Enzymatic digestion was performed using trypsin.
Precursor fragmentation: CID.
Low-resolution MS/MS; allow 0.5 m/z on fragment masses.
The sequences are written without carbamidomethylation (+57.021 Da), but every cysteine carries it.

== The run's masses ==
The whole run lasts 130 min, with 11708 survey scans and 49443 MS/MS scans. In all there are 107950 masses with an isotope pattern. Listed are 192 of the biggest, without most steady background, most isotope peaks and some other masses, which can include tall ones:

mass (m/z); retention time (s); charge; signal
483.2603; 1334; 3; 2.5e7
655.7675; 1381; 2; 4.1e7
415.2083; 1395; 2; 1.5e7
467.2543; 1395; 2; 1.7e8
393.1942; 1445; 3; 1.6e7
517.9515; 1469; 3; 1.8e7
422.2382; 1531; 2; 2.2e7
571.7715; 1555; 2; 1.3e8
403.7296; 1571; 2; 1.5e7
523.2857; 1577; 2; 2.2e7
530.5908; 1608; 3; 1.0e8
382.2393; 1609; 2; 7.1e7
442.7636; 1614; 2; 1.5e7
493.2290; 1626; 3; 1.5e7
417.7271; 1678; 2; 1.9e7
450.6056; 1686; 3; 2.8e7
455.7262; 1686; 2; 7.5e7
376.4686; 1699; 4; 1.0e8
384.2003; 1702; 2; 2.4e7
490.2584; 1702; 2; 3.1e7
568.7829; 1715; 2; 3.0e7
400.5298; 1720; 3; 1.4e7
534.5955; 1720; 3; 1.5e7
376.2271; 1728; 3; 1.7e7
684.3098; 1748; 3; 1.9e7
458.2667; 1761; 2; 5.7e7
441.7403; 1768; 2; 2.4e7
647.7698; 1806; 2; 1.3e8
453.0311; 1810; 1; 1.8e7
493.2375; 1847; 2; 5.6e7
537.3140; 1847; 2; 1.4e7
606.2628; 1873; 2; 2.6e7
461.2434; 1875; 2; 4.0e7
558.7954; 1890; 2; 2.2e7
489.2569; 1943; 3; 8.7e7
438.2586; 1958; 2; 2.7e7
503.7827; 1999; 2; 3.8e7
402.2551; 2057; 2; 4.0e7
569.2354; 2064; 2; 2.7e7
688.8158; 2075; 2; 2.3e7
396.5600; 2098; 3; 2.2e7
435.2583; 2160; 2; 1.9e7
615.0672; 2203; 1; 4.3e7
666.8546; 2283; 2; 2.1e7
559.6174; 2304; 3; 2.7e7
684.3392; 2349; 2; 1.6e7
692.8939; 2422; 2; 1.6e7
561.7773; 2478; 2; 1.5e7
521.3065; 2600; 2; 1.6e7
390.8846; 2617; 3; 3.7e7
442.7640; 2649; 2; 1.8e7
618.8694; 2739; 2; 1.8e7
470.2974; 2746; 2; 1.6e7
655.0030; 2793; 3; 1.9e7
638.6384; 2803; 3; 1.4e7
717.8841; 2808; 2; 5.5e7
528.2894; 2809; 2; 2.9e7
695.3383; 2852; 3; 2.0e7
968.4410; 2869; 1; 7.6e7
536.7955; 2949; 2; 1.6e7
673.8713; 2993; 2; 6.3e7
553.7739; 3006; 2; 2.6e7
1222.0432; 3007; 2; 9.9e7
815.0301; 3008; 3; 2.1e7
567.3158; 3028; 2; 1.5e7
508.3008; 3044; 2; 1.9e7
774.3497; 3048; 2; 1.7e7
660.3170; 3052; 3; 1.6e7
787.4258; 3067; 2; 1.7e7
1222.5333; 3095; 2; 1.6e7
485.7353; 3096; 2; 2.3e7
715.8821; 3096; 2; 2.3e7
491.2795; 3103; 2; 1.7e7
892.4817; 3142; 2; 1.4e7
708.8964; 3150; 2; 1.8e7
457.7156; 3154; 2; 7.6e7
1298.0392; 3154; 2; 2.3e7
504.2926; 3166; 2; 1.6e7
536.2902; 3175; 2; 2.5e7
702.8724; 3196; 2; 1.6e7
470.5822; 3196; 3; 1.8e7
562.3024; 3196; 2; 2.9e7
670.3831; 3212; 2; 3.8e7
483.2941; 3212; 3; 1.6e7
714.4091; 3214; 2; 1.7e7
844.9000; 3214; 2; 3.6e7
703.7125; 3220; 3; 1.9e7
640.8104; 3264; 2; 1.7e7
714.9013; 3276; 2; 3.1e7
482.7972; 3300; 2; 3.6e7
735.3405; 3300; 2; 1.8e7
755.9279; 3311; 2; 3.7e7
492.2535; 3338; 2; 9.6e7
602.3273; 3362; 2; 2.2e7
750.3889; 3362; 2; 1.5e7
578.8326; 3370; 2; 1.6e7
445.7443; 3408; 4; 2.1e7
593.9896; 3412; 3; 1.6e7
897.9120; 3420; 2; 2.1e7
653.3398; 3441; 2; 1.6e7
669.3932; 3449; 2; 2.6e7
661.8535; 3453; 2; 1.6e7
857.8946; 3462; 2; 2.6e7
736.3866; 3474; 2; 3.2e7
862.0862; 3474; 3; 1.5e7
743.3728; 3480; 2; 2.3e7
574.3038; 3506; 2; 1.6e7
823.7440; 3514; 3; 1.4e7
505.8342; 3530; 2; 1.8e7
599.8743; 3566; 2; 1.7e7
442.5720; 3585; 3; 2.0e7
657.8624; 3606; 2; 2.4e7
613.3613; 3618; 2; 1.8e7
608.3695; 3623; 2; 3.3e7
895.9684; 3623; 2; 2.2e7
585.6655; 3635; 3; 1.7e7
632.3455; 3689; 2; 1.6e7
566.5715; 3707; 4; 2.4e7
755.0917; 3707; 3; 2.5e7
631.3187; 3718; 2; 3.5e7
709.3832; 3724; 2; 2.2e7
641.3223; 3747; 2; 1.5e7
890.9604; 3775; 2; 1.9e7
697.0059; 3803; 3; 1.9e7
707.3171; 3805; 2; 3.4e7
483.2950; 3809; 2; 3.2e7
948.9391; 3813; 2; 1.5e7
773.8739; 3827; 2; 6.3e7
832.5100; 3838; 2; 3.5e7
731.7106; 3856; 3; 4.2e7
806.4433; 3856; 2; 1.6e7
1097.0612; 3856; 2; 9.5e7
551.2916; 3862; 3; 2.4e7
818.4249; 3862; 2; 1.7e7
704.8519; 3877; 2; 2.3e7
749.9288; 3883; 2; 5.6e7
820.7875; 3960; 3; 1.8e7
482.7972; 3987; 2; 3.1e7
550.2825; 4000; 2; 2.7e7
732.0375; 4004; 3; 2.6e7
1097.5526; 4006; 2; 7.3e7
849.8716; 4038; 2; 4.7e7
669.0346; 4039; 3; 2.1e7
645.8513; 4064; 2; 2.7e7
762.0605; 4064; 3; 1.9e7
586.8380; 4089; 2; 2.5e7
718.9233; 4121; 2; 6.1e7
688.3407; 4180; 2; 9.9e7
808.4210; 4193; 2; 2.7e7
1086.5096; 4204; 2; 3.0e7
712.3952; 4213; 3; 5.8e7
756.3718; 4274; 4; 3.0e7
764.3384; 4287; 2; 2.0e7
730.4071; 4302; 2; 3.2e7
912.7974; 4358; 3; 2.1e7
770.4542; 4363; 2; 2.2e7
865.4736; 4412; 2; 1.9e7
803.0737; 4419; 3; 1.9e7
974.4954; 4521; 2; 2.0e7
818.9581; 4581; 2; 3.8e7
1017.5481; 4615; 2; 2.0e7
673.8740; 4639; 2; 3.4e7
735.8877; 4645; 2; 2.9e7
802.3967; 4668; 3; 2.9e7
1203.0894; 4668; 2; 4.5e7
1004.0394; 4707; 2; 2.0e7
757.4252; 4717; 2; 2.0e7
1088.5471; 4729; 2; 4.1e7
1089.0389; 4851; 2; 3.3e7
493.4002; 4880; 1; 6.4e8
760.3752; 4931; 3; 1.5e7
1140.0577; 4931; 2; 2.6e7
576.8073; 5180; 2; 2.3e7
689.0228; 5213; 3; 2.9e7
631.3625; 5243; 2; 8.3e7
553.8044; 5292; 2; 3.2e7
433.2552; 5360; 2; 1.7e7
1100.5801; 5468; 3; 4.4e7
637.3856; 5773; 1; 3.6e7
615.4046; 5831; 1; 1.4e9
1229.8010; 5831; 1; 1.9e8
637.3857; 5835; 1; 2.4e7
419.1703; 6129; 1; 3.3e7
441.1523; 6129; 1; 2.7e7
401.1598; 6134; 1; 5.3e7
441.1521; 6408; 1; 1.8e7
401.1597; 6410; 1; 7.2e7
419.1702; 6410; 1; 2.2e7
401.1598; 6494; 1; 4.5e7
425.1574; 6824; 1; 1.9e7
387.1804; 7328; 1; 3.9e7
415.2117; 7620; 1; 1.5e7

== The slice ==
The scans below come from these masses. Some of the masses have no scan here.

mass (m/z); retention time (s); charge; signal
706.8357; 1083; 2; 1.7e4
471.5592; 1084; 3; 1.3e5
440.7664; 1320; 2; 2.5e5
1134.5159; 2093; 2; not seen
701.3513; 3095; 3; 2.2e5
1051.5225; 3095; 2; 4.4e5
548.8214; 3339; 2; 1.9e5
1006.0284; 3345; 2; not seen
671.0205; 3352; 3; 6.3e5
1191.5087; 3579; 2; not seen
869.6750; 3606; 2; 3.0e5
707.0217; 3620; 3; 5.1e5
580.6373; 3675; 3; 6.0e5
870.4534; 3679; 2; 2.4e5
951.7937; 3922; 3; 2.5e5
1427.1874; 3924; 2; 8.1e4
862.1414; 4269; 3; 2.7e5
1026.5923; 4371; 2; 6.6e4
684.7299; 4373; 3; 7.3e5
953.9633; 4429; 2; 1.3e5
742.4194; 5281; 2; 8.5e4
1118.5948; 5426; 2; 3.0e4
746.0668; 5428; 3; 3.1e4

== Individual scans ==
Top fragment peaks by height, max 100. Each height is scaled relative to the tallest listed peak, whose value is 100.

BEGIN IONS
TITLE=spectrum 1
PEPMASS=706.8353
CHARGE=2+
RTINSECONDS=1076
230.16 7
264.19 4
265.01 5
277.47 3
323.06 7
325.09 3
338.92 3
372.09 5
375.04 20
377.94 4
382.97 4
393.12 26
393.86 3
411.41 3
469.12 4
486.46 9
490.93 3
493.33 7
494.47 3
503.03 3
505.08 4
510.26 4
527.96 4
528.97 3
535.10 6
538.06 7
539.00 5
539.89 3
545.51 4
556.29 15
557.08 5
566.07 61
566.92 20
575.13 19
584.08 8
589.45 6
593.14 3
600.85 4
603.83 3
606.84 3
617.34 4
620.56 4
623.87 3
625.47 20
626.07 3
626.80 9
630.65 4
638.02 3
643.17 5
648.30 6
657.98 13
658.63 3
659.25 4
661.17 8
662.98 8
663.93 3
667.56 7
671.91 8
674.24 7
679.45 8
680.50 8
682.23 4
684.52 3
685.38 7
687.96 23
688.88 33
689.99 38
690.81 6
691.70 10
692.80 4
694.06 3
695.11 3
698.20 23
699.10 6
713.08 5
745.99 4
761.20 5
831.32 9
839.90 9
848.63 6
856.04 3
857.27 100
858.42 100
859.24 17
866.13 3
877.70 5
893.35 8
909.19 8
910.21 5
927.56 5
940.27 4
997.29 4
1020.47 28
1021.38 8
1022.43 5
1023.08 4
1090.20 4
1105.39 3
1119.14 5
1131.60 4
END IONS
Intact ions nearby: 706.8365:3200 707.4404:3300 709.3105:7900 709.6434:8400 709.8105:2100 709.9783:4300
Ions assigned: b2 265.01, b3-H2O 375.04, b3 393.12, y4 486.46, b4 556.29, y9++ 575.13, y7 857.27, y8 1020.47, y8 isotope 1021.38
Likeliest peptide: YTQYPCNPNKK
Confidence: 0.95

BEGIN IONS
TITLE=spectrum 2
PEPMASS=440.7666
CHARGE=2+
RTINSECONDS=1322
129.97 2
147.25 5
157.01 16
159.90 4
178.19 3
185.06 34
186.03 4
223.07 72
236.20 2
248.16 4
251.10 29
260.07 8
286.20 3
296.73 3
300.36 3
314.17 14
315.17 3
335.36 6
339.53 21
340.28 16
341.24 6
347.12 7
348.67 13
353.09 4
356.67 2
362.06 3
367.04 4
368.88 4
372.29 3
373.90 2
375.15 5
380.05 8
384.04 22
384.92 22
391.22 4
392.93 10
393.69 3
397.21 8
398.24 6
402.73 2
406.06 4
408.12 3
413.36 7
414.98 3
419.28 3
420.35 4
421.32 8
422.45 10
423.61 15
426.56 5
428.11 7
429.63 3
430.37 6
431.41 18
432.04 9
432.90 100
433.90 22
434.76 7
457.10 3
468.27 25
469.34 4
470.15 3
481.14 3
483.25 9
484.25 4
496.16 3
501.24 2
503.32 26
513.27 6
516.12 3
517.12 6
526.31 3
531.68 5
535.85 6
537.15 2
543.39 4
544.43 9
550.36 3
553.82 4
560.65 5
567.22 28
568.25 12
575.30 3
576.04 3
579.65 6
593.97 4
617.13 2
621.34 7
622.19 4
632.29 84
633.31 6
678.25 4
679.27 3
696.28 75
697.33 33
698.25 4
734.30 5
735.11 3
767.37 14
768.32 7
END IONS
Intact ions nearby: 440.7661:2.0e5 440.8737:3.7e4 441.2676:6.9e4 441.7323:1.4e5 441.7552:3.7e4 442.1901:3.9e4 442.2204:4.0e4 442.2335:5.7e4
Ions assigned: a2 157.01, b2 185.06, y2 260.07, a3 286.20, b3 314.17, y6++ 348.67, y3 397.21, p-H2O++ 432.04, y4 468.27, y4 isotope 469.34, y5 567.22, y5 isotope 568.25, b6 621.34, b6 isotope 622.19, y6 696.28, y6 isotope 697.33, b7 734.30, b7 isotope 735.11, y7 767.37, y7 isotope 768.32
Likeliest peptide: LAEVAHLK
Confidence: 0.99

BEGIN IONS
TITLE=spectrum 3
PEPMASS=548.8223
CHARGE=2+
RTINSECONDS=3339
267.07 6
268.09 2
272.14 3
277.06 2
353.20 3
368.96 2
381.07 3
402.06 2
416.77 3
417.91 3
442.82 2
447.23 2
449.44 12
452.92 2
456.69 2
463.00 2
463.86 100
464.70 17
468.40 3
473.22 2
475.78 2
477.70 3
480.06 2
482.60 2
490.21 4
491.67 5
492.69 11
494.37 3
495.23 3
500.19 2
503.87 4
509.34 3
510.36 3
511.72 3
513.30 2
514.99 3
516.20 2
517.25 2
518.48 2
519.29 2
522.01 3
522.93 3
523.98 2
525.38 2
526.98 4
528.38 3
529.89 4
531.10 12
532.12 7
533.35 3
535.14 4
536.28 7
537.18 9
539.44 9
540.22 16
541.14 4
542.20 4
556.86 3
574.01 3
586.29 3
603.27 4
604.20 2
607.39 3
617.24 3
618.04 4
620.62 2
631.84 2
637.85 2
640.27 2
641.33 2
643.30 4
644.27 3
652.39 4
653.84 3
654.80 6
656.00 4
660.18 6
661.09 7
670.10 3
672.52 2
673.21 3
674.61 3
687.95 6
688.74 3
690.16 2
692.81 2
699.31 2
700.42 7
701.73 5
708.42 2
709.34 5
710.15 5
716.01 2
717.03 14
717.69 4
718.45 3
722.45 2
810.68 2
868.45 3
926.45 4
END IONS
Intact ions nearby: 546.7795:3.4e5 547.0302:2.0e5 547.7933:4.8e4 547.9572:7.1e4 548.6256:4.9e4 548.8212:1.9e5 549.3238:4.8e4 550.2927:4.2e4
Ions assigned: y8++ 463.86, y4 490.21, b5 494.37, y5 603.27, b6 607.39, b7 722.45, y8 926.45
Likeliest peptide: GIPILIDAER
Confidence: 0.95

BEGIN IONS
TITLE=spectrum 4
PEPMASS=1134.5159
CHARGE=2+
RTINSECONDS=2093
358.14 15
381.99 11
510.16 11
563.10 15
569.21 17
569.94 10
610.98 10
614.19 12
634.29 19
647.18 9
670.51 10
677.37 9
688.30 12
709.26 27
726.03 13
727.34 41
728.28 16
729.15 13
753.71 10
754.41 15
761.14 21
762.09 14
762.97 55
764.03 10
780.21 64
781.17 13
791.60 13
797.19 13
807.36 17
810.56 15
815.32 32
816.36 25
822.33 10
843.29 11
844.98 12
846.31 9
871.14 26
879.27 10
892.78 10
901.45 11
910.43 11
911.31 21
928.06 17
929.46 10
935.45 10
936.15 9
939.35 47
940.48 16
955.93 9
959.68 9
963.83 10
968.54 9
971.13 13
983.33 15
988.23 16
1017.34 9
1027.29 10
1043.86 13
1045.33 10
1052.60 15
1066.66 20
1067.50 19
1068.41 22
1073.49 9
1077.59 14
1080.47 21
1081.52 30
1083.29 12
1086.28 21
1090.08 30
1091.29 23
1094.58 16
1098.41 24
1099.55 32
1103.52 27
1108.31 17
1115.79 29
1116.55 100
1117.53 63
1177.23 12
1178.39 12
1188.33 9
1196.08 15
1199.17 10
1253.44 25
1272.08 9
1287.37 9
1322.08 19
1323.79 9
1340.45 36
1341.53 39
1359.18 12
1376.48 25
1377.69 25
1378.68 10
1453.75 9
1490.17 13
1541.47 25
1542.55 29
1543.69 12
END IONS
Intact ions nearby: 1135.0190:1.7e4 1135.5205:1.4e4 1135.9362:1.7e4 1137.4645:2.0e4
Ions assigned: y3 358.14, b4-NH3 381.99, b5-H2O 510.16, y5 569.21, b6-H2O 610.98, y7-H2O 709.26, b7-H2O 726.03, y7 727.34, y7 isotope 728.28, y15++ 762.97, b8-H2O 797.19, b8 815.32, b9-NH3 911.31, y18++ 935.45, y9 939.35, y9 isotope 940.48, y12 1253.44, y13 1340.45, y14 1453.75, b15 1541.47, b15 isotope 1542.55
Likeliest peptide: [Gln->pyro-Glu]-QASEETDAISGEKPDGTPNPNK
Confidence: 0.99

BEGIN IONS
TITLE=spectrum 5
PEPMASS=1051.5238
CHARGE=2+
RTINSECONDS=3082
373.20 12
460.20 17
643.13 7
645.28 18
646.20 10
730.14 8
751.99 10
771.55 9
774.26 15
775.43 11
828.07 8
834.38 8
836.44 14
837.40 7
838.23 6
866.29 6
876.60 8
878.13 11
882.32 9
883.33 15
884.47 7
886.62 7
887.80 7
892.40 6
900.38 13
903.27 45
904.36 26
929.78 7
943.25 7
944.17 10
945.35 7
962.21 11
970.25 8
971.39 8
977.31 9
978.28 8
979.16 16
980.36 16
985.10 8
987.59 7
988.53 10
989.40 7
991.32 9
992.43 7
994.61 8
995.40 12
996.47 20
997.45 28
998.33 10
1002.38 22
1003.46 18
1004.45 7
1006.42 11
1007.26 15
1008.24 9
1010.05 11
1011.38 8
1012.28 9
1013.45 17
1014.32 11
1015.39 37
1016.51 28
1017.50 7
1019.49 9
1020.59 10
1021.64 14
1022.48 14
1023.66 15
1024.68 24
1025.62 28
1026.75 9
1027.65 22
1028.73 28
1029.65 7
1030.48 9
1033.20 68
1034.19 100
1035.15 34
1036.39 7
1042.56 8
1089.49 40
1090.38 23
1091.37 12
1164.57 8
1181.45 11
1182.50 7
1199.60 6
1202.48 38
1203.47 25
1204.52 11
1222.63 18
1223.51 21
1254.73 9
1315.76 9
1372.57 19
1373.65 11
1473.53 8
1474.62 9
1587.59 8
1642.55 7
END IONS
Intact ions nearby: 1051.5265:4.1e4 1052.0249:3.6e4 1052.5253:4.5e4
Ions assigned: y3 373.20, y4 460.20, y7 645.28, y7 isotope 646.20, b7 730.14, y8 774.26, b9-H2O 882.32, b9-NH3 883.33, b9-NH3 isotope 884.47, b9 900.38, y9 903.27, y9 isotope 904.36, b10-H2O 995.40, b10-NH3 996.47, y10 1002.38, y10 isotope 1003.46, b10 1013.45, b10 isotope 1014.32, p-H2O++ 1042.56, y11 1089.49, y11 isotope 1090.38, b12-H2O 1181.45, b12 1199.60, y12 1202.48, y12 isotope 1203.47, y14 1372.57, y14 isotope 1373.65, y16 1587.59
Likeliest peptide: TDINANTGILSVEEGGASPTR
Confidence: 0.99

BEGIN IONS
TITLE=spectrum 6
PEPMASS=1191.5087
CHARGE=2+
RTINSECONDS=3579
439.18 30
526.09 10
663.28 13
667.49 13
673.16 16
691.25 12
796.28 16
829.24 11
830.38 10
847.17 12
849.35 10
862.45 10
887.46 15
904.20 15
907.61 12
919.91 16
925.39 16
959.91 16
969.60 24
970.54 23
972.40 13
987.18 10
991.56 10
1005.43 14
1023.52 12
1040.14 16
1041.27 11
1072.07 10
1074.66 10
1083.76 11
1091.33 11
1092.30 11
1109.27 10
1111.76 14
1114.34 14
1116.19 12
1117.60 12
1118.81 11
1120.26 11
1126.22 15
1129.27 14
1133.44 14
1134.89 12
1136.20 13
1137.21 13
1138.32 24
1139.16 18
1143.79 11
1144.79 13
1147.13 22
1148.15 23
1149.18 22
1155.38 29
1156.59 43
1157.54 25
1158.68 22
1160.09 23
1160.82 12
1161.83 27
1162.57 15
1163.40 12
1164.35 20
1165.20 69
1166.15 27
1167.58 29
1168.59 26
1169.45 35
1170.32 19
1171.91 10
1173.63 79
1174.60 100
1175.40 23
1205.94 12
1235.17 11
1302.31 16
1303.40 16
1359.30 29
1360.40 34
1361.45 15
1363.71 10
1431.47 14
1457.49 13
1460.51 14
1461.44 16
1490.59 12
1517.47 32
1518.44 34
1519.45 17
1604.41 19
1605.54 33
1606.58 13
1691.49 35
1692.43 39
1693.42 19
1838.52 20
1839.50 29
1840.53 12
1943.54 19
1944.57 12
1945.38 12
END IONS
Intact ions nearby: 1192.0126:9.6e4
Ions assigned: y3 439.18, b5-H2O 526.09, a6 663.28, b6-H2O 673.16, b6 691.25, y6 796.28, b8-H2O 847.17, b9-H2O 904.20, y16++ 919.91, y7 925.39, y8 1040.14, y8 isotope 1041.27, y19++ 1091.33, y9-H2O 1169.45, y9-H2O isotope 1170.32, y10 1302.31, y11 1359.30, b14 1457.49, y12 1460.51, y12 isotope 1461.44, y13 1517.47, y13 isotope 1518.44, y14 1604.41, y15 1691.49, y15 isotope 1692.43, y16 1838.52, b18 1943.54, b18 isotope 1944.57
Likeliest peptide: TVDEVFSSGTGDFDEEEVYEK
Confidence: 0.99

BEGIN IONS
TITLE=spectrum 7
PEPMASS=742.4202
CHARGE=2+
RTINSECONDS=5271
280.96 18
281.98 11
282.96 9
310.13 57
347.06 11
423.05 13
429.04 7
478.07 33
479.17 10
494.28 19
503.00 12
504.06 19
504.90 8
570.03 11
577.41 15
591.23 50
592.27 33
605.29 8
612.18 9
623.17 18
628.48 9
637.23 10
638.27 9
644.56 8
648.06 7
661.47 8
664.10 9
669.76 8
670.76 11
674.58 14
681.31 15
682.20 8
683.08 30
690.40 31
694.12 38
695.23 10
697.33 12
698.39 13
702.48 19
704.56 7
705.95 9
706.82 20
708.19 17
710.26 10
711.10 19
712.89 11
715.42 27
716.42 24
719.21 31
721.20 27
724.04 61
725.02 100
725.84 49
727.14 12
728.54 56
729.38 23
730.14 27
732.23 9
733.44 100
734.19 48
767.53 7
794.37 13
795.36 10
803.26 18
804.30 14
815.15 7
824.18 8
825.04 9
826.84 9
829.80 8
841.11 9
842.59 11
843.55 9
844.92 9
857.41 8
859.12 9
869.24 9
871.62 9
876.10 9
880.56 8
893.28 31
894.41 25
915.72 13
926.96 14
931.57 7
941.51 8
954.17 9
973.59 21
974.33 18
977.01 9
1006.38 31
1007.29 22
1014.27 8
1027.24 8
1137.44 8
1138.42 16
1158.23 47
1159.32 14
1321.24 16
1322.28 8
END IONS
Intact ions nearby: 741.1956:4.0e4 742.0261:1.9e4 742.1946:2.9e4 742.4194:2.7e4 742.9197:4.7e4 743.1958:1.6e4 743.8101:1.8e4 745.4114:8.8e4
Ions assigned: y3 347.06, y4 478.07, y4 isotope 479.17, y5 591.23, b7 681.31, b7 isotope 682.20, y6 690.40, p-H2O++ 733.44, b8 794.37, y7 803.26, b9 893.28, y9 973.59, b10 1006.38, b10 isotope 1007.29, b11 1137.44
Likeliest peptide: [Gln->pyro-Glu]-QLASQGLLVIMTAR
Confidence: 0.90

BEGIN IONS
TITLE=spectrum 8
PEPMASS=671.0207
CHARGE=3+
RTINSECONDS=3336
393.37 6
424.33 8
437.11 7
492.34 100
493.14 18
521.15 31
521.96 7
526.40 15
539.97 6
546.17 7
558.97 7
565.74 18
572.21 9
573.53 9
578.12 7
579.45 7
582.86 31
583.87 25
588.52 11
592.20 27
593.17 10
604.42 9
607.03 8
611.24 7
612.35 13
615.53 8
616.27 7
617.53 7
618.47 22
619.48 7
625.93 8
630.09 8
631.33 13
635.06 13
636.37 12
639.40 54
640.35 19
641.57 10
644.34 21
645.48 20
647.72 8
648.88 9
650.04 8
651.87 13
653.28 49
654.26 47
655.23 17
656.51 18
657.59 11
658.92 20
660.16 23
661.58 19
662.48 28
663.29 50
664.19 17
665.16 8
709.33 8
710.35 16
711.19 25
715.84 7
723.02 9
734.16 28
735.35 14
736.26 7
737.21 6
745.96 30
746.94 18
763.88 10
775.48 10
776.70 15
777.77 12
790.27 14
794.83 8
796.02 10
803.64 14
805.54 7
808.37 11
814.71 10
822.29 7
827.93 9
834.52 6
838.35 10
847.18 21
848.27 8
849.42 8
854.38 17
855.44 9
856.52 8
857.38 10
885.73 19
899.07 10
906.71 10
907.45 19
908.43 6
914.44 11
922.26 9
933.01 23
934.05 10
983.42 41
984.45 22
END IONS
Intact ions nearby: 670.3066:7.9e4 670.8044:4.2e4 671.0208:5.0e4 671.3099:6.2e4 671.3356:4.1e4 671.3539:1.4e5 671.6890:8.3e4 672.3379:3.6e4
Ions assigned: y4 521.15, y4 isotope 521.96, b10++ 526.40, b11++ 582.86, y5 592.20, y5 isotope 593.17, b6 616.27, b12++ 639.40, y6 663.29, y6 isotope 664.19, b14++ 710.35, y7 734.16, y7 isotope 735.35, b15++ 745.96, b16++ 803.64, b18++ 933.01
Likeliest peptide: AIASICHGQLILAAADCVK
Confidence: 0.99

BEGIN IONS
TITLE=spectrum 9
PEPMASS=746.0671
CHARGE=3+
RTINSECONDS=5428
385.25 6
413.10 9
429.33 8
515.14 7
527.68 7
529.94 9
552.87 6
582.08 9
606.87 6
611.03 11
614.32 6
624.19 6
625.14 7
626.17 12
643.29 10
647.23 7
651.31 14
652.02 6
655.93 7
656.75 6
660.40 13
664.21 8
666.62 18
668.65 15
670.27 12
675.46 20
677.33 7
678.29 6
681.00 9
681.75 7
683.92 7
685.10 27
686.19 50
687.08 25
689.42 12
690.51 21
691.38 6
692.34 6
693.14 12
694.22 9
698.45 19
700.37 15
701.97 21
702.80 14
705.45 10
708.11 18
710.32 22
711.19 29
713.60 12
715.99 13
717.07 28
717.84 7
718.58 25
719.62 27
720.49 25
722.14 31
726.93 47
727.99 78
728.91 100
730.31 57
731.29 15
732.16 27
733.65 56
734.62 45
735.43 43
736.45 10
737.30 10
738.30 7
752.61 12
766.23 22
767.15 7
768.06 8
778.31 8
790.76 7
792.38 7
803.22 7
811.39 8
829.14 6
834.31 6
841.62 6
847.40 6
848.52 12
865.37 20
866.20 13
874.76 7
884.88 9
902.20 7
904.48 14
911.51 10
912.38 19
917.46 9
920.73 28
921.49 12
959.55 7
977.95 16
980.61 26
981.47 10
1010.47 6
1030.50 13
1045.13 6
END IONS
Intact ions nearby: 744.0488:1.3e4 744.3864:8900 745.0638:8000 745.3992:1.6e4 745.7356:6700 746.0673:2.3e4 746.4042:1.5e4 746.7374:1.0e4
Ions assigned: b4 413.10, b13++ 686.19, b7 710.32, b14-H2O++ 726.93, y7 766.23, y7 isotope 767.15, y8-H2O 847.40, y8 865.37, y8 isotope 866.20, y17++ 912.38, b18++ 959.55
Likeliest peptide: GLIEPISSTFVNLVNADFTAK
Confidence: 0.90

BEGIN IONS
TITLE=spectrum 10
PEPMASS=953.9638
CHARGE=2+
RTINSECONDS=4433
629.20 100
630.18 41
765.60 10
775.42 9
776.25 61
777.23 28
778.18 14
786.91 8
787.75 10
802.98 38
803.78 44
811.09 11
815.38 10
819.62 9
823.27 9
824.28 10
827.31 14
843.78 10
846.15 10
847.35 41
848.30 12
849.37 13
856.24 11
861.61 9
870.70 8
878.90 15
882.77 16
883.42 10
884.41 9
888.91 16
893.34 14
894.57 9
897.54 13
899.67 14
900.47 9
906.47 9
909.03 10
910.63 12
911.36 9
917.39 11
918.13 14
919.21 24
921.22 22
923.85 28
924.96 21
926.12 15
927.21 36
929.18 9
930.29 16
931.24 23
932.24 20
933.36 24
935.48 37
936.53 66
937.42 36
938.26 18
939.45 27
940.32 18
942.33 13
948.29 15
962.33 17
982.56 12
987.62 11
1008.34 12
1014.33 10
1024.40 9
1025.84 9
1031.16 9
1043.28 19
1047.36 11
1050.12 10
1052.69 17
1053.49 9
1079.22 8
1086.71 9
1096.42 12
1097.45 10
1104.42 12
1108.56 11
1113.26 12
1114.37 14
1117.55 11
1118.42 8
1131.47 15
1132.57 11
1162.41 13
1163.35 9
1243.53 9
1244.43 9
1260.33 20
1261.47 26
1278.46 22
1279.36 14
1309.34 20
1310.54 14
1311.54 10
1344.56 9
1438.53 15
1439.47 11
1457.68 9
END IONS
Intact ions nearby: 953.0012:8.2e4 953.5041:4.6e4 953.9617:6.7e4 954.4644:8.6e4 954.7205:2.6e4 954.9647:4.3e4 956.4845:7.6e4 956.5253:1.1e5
Ions assigned: y5 629.20, y5 isotope 630.18, y6 776.25, y6 isotope 777.23, y7 847.35, y7 isotope 848.30, b9-NH3 942.33, y8 948.29, y9 1047.36, b11-NH3 1114.37, b11 1131.47, b11 isotope 1132.57, y10 1162.41, y10 isotope 1163.35, b12-NH3 1261.47, b12 1278.46, b12 isotope 1279.36, y12 1438.53, y12 isotope 1439.47
Likeliest peptide: NGPSLEFDVTAFPDEIR
Confidence: 0.99

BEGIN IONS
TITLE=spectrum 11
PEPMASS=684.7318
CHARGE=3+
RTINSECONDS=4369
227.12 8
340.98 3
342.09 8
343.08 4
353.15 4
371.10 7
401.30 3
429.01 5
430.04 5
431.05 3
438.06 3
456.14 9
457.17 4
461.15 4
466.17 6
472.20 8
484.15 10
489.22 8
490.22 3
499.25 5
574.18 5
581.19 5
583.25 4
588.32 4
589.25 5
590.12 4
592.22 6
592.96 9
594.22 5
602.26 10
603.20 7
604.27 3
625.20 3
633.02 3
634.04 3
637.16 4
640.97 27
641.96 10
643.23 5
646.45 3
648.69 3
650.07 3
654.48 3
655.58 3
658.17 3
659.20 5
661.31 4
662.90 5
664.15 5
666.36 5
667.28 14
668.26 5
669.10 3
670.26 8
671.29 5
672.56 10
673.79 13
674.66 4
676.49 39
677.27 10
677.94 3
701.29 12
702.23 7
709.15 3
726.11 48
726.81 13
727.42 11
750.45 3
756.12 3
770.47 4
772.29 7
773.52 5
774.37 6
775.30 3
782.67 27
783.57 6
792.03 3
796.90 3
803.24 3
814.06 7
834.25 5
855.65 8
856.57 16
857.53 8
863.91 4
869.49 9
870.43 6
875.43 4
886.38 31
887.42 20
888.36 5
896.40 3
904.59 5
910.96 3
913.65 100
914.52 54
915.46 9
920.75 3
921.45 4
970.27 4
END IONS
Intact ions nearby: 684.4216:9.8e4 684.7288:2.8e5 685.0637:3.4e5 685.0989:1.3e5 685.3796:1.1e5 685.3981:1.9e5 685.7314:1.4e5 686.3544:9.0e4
Ions assigned: b2 227.12, b3 342.09, b4 489.22, b4 isotope 490.22, b5 602.26, y13-H2O++ 667.28, y6 672.56, y13++ 676.49, b6 701.29, b6 isotope 702.23, y14++ 726.11, b7 772.29, y15++ 782.67, b8 869.49, b8 isotope 870.43, y17++ 913.65
Likeliest peptide: LLDFLVAPHATTTVLLAEK
Confidence: 0.98

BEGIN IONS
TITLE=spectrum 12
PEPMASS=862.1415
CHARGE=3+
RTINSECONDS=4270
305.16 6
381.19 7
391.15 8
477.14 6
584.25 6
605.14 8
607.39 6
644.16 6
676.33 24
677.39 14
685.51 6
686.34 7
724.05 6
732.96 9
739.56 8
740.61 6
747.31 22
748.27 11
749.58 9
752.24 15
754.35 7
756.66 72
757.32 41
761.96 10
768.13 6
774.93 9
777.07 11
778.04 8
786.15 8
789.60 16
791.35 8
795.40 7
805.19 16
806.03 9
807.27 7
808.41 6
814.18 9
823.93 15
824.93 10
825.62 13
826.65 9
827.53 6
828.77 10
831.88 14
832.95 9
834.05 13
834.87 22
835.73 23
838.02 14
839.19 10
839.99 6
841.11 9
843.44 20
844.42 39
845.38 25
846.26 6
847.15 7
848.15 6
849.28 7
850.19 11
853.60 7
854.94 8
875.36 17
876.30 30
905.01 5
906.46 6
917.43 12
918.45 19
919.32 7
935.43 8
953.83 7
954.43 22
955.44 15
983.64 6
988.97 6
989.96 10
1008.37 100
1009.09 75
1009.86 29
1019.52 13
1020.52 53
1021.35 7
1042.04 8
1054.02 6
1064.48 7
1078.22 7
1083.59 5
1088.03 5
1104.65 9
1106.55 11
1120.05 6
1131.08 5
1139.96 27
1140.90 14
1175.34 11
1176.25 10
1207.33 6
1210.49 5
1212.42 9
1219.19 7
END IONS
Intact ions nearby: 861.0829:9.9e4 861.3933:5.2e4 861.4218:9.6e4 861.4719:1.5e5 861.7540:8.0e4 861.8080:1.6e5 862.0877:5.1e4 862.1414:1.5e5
Ions assigned: y3 305.16, y5 477.14, y7 676.33, y7 isotope 677.39, y8 747.31, y8 isotope 748.27, y23+++ 757.32, b16++ 834.05, y18++ 835.73, y9-NH3 843.44, y10 917.43, b19++ 954.43, b20++ 989.96, b21++ 1054.02, y22++ 1078.22, b22++ 1104.65, b25++ 1219.19
Likeliest peptide: LVTDKN[Deamidated]EIEGLPATALGLAAQTAASK at M+1
Confidence: 0.30
Also possible: LITDKNEIDGLPATALGLAAQTAASK at M+2 (prob. 0.20); LVTDKNEIEGLPATALGLAAQTAASK at M+2 (prob. 0.10); anything else (prob. 0.40)

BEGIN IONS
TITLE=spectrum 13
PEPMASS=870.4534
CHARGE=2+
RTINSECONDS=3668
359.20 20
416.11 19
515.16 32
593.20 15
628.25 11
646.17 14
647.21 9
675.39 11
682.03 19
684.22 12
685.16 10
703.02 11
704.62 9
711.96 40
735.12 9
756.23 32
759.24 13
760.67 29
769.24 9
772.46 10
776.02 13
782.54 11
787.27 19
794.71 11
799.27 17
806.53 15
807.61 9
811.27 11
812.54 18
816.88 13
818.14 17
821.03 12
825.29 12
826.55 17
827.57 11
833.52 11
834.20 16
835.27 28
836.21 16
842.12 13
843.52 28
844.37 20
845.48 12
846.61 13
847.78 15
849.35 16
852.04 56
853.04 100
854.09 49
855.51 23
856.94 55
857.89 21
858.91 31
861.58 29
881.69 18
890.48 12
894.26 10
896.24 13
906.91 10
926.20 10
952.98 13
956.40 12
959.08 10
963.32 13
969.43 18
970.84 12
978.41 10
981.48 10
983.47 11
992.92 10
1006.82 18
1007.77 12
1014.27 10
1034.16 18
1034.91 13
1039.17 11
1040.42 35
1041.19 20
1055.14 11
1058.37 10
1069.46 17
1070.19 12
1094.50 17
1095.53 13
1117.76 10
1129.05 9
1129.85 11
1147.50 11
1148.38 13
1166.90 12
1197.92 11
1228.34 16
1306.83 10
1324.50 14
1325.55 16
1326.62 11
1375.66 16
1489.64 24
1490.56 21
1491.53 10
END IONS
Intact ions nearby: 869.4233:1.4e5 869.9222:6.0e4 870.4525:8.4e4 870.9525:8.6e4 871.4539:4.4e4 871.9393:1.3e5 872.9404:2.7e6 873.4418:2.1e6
Ions assigned: y4 416.11, b5 593.20, y6-H2O 628.25, y6 646.17, y7 759.24, p-H2O++ 861.58, b8 981.48, b9 1094.50, b9 isotope 1095.53, y10 1147.50, y12 1375.66, y13 1489.64, y13 isotope 1490.56
Likeliest peptide: HLNLDFQLITEPDGK
Confidence: 0.99

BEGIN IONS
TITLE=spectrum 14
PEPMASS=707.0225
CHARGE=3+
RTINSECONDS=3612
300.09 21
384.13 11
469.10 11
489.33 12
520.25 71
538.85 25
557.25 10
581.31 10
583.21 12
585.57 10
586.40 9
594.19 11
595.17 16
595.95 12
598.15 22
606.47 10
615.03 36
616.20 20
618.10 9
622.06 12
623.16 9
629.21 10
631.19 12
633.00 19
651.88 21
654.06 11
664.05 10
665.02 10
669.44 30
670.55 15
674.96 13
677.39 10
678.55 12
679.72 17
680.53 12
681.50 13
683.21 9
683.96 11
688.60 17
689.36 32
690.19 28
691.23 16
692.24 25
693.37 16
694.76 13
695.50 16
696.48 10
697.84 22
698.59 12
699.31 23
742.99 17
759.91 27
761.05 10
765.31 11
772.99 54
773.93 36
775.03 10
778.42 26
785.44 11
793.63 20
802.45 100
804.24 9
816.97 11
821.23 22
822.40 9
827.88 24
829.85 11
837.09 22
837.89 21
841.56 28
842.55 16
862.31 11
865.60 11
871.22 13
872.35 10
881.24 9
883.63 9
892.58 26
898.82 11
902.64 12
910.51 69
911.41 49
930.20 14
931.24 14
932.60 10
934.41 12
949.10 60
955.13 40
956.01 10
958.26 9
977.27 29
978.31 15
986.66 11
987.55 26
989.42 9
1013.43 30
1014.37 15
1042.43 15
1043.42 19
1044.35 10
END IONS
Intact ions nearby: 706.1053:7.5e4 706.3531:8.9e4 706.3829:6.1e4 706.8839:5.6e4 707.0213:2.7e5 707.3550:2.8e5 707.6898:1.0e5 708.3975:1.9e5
Ions assigned: b2 300.09, y8++ 489.33, y9++ 538.85, y5 598.15, y16+++ 669.44, y6 699.31, y13++ 772.99, y14++ 837.09, y7 862.31, y15++ 910.51, b8 1043.42, b8 isotope 1044.35
Likeliest peptide: LWFKPEELVDYTHNAEK
Confidence: 0.99

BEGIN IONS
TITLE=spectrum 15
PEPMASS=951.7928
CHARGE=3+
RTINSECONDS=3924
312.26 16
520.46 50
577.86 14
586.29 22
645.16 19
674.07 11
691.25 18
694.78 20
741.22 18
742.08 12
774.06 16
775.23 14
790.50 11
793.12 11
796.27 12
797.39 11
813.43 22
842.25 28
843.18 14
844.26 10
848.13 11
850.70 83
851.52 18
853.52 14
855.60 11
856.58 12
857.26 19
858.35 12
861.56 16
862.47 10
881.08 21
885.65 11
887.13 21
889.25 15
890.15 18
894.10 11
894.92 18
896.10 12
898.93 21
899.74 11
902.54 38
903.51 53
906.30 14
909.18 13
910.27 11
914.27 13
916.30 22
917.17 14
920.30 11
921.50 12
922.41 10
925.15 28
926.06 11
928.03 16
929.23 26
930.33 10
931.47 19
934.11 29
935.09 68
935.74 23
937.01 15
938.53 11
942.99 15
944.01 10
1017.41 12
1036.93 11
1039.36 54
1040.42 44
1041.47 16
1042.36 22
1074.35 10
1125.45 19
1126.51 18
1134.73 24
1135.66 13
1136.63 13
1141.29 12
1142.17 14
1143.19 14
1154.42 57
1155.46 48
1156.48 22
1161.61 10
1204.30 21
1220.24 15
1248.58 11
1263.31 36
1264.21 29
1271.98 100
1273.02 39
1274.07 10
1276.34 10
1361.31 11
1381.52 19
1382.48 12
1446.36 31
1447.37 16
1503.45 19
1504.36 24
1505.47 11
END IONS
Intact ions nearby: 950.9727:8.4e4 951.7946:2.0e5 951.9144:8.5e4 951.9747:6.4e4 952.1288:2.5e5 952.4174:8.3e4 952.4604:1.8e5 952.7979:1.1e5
Ions assigned: b3 312.26, y9++ 520.46, y10++ 577.86, y5 586.29, y14++ 813.43, b17++ 850.70, y16++ 906.30, y9 1039.36, y9 isotope 1040.42, b11 1042.36, b22++ 1134.73, y10 1154.42, y10 isotope 1155.46, y24++ 1271.98, y12 1381.52, y12 isotope 1382.48
Likeliest peptide: VLVPGSESGESVSDENLDPDQILNDPK
Confidence: 0.90

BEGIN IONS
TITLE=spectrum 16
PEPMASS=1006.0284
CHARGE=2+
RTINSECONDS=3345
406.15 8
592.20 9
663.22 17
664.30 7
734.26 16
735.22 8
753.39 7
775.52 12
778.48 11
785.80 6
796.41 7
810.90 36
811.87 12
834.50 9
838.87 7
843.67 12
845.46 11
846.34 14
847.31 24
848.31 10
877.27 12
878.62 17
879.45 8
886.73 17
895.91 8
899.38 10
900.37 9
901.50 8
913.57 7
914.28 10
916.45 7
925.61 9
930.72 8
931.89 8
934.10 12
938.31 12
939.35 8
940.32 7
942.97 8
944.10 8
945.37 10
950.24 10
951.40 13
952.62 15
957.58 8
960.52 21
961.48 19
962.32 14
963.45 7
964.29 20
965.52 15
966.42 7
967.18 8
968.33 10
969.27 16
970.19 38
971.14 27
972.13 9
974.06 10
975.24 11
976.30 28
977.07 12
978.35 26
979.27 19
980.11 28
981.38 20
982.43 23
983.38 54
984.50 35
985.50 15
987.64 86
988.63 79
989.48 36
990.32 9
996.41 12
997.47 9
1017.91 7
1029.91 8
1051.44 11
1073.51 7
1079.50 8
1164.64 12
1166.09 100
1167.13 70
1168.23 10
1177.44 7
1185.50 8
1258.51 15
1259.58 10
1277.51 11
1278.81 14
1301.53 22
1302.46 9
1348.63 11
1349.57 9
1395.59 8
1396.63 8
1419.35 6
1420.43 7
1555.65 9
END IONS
Same neutral mass as scan 8, at another charge and at about the same time. Shared peaks include scan 8's y5, y6 and y7.
Ions assigned: y3 406.15, y5 592.20, y6 663.22, y6 isotope 664.30, y7 734.26, b7 753.39, y14++ 778.48, y8 847.31, y8 isotope 848.31, y16++ 878.62, b9 938.31, b9 isotope 939.35, y9 960.52, y18++ 970.19, b10 1051.44, y10 1073.51, b11 1164.64, y12 1258.51, b12 1277.51, b13 1348.63, b13 isotope 1349.57, y13 1395.59, y13 isotope 1396.63, y14 1555.65
Likeliest peptide: AIASICHGQLILAAADCVK
Confidence: 0.99

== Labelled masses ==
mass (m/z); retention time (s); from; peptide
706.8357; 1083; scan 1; YTQYPCNPNKK
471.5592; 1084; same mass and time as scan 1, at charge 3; YTQYPCNPNKK
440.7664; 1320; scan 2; LAEVAHLK
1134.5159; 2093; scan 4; [Gln->pyro-Glu]-QASEETDAISGEKPDGTPNPNK
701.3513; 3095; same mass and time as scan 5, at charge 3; TDINANTGILSVEEGGASPTR
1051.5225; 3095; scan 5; TDINANTGILSVEEGGASPTR
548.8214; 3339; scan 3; GIPILIDAER
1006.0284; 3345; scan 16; AIASICHGQLILAAADCVK
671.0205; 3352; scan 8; AIASICHGQLILAAADCVK
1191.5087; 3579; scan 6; TVDEVFSSGTGDFDEEEVYEK
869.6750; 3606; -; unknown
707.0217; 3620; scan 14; LWFKPEELVDYTHNAEK
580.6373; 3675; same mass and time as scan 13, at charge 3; HLNLDFQLITEPDGK
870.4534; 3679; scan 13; HLNLDFQLITEPDGK
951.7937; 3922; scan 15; VLVPGSESGESVSDENLDPDQILNDPK
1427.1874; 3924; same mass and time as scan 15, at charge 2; VLVPGSESGESVSDENLDPDQILNDPK
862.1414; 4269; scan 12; LVTDKN[Deamidated]EIEGLPATALGLAAQTAASK at M+1 (only a guess)
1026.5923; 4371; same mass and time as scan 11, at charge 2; LLDFLVAPHATTTVLLAEK
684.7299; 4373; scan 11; LLDFLVAPHATTTVLLAEK
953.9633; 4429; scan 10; NGPSLEFDVTAFPDEIR
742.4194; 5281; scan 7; [Gln->pyro-Glu]-QLASQGLLVIMTAR
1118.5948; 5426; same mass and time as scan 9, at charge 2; GLIEPISSTFVNLVNADFTAK
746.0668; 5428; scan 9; GLIEPISSTFVNLVNADFTAK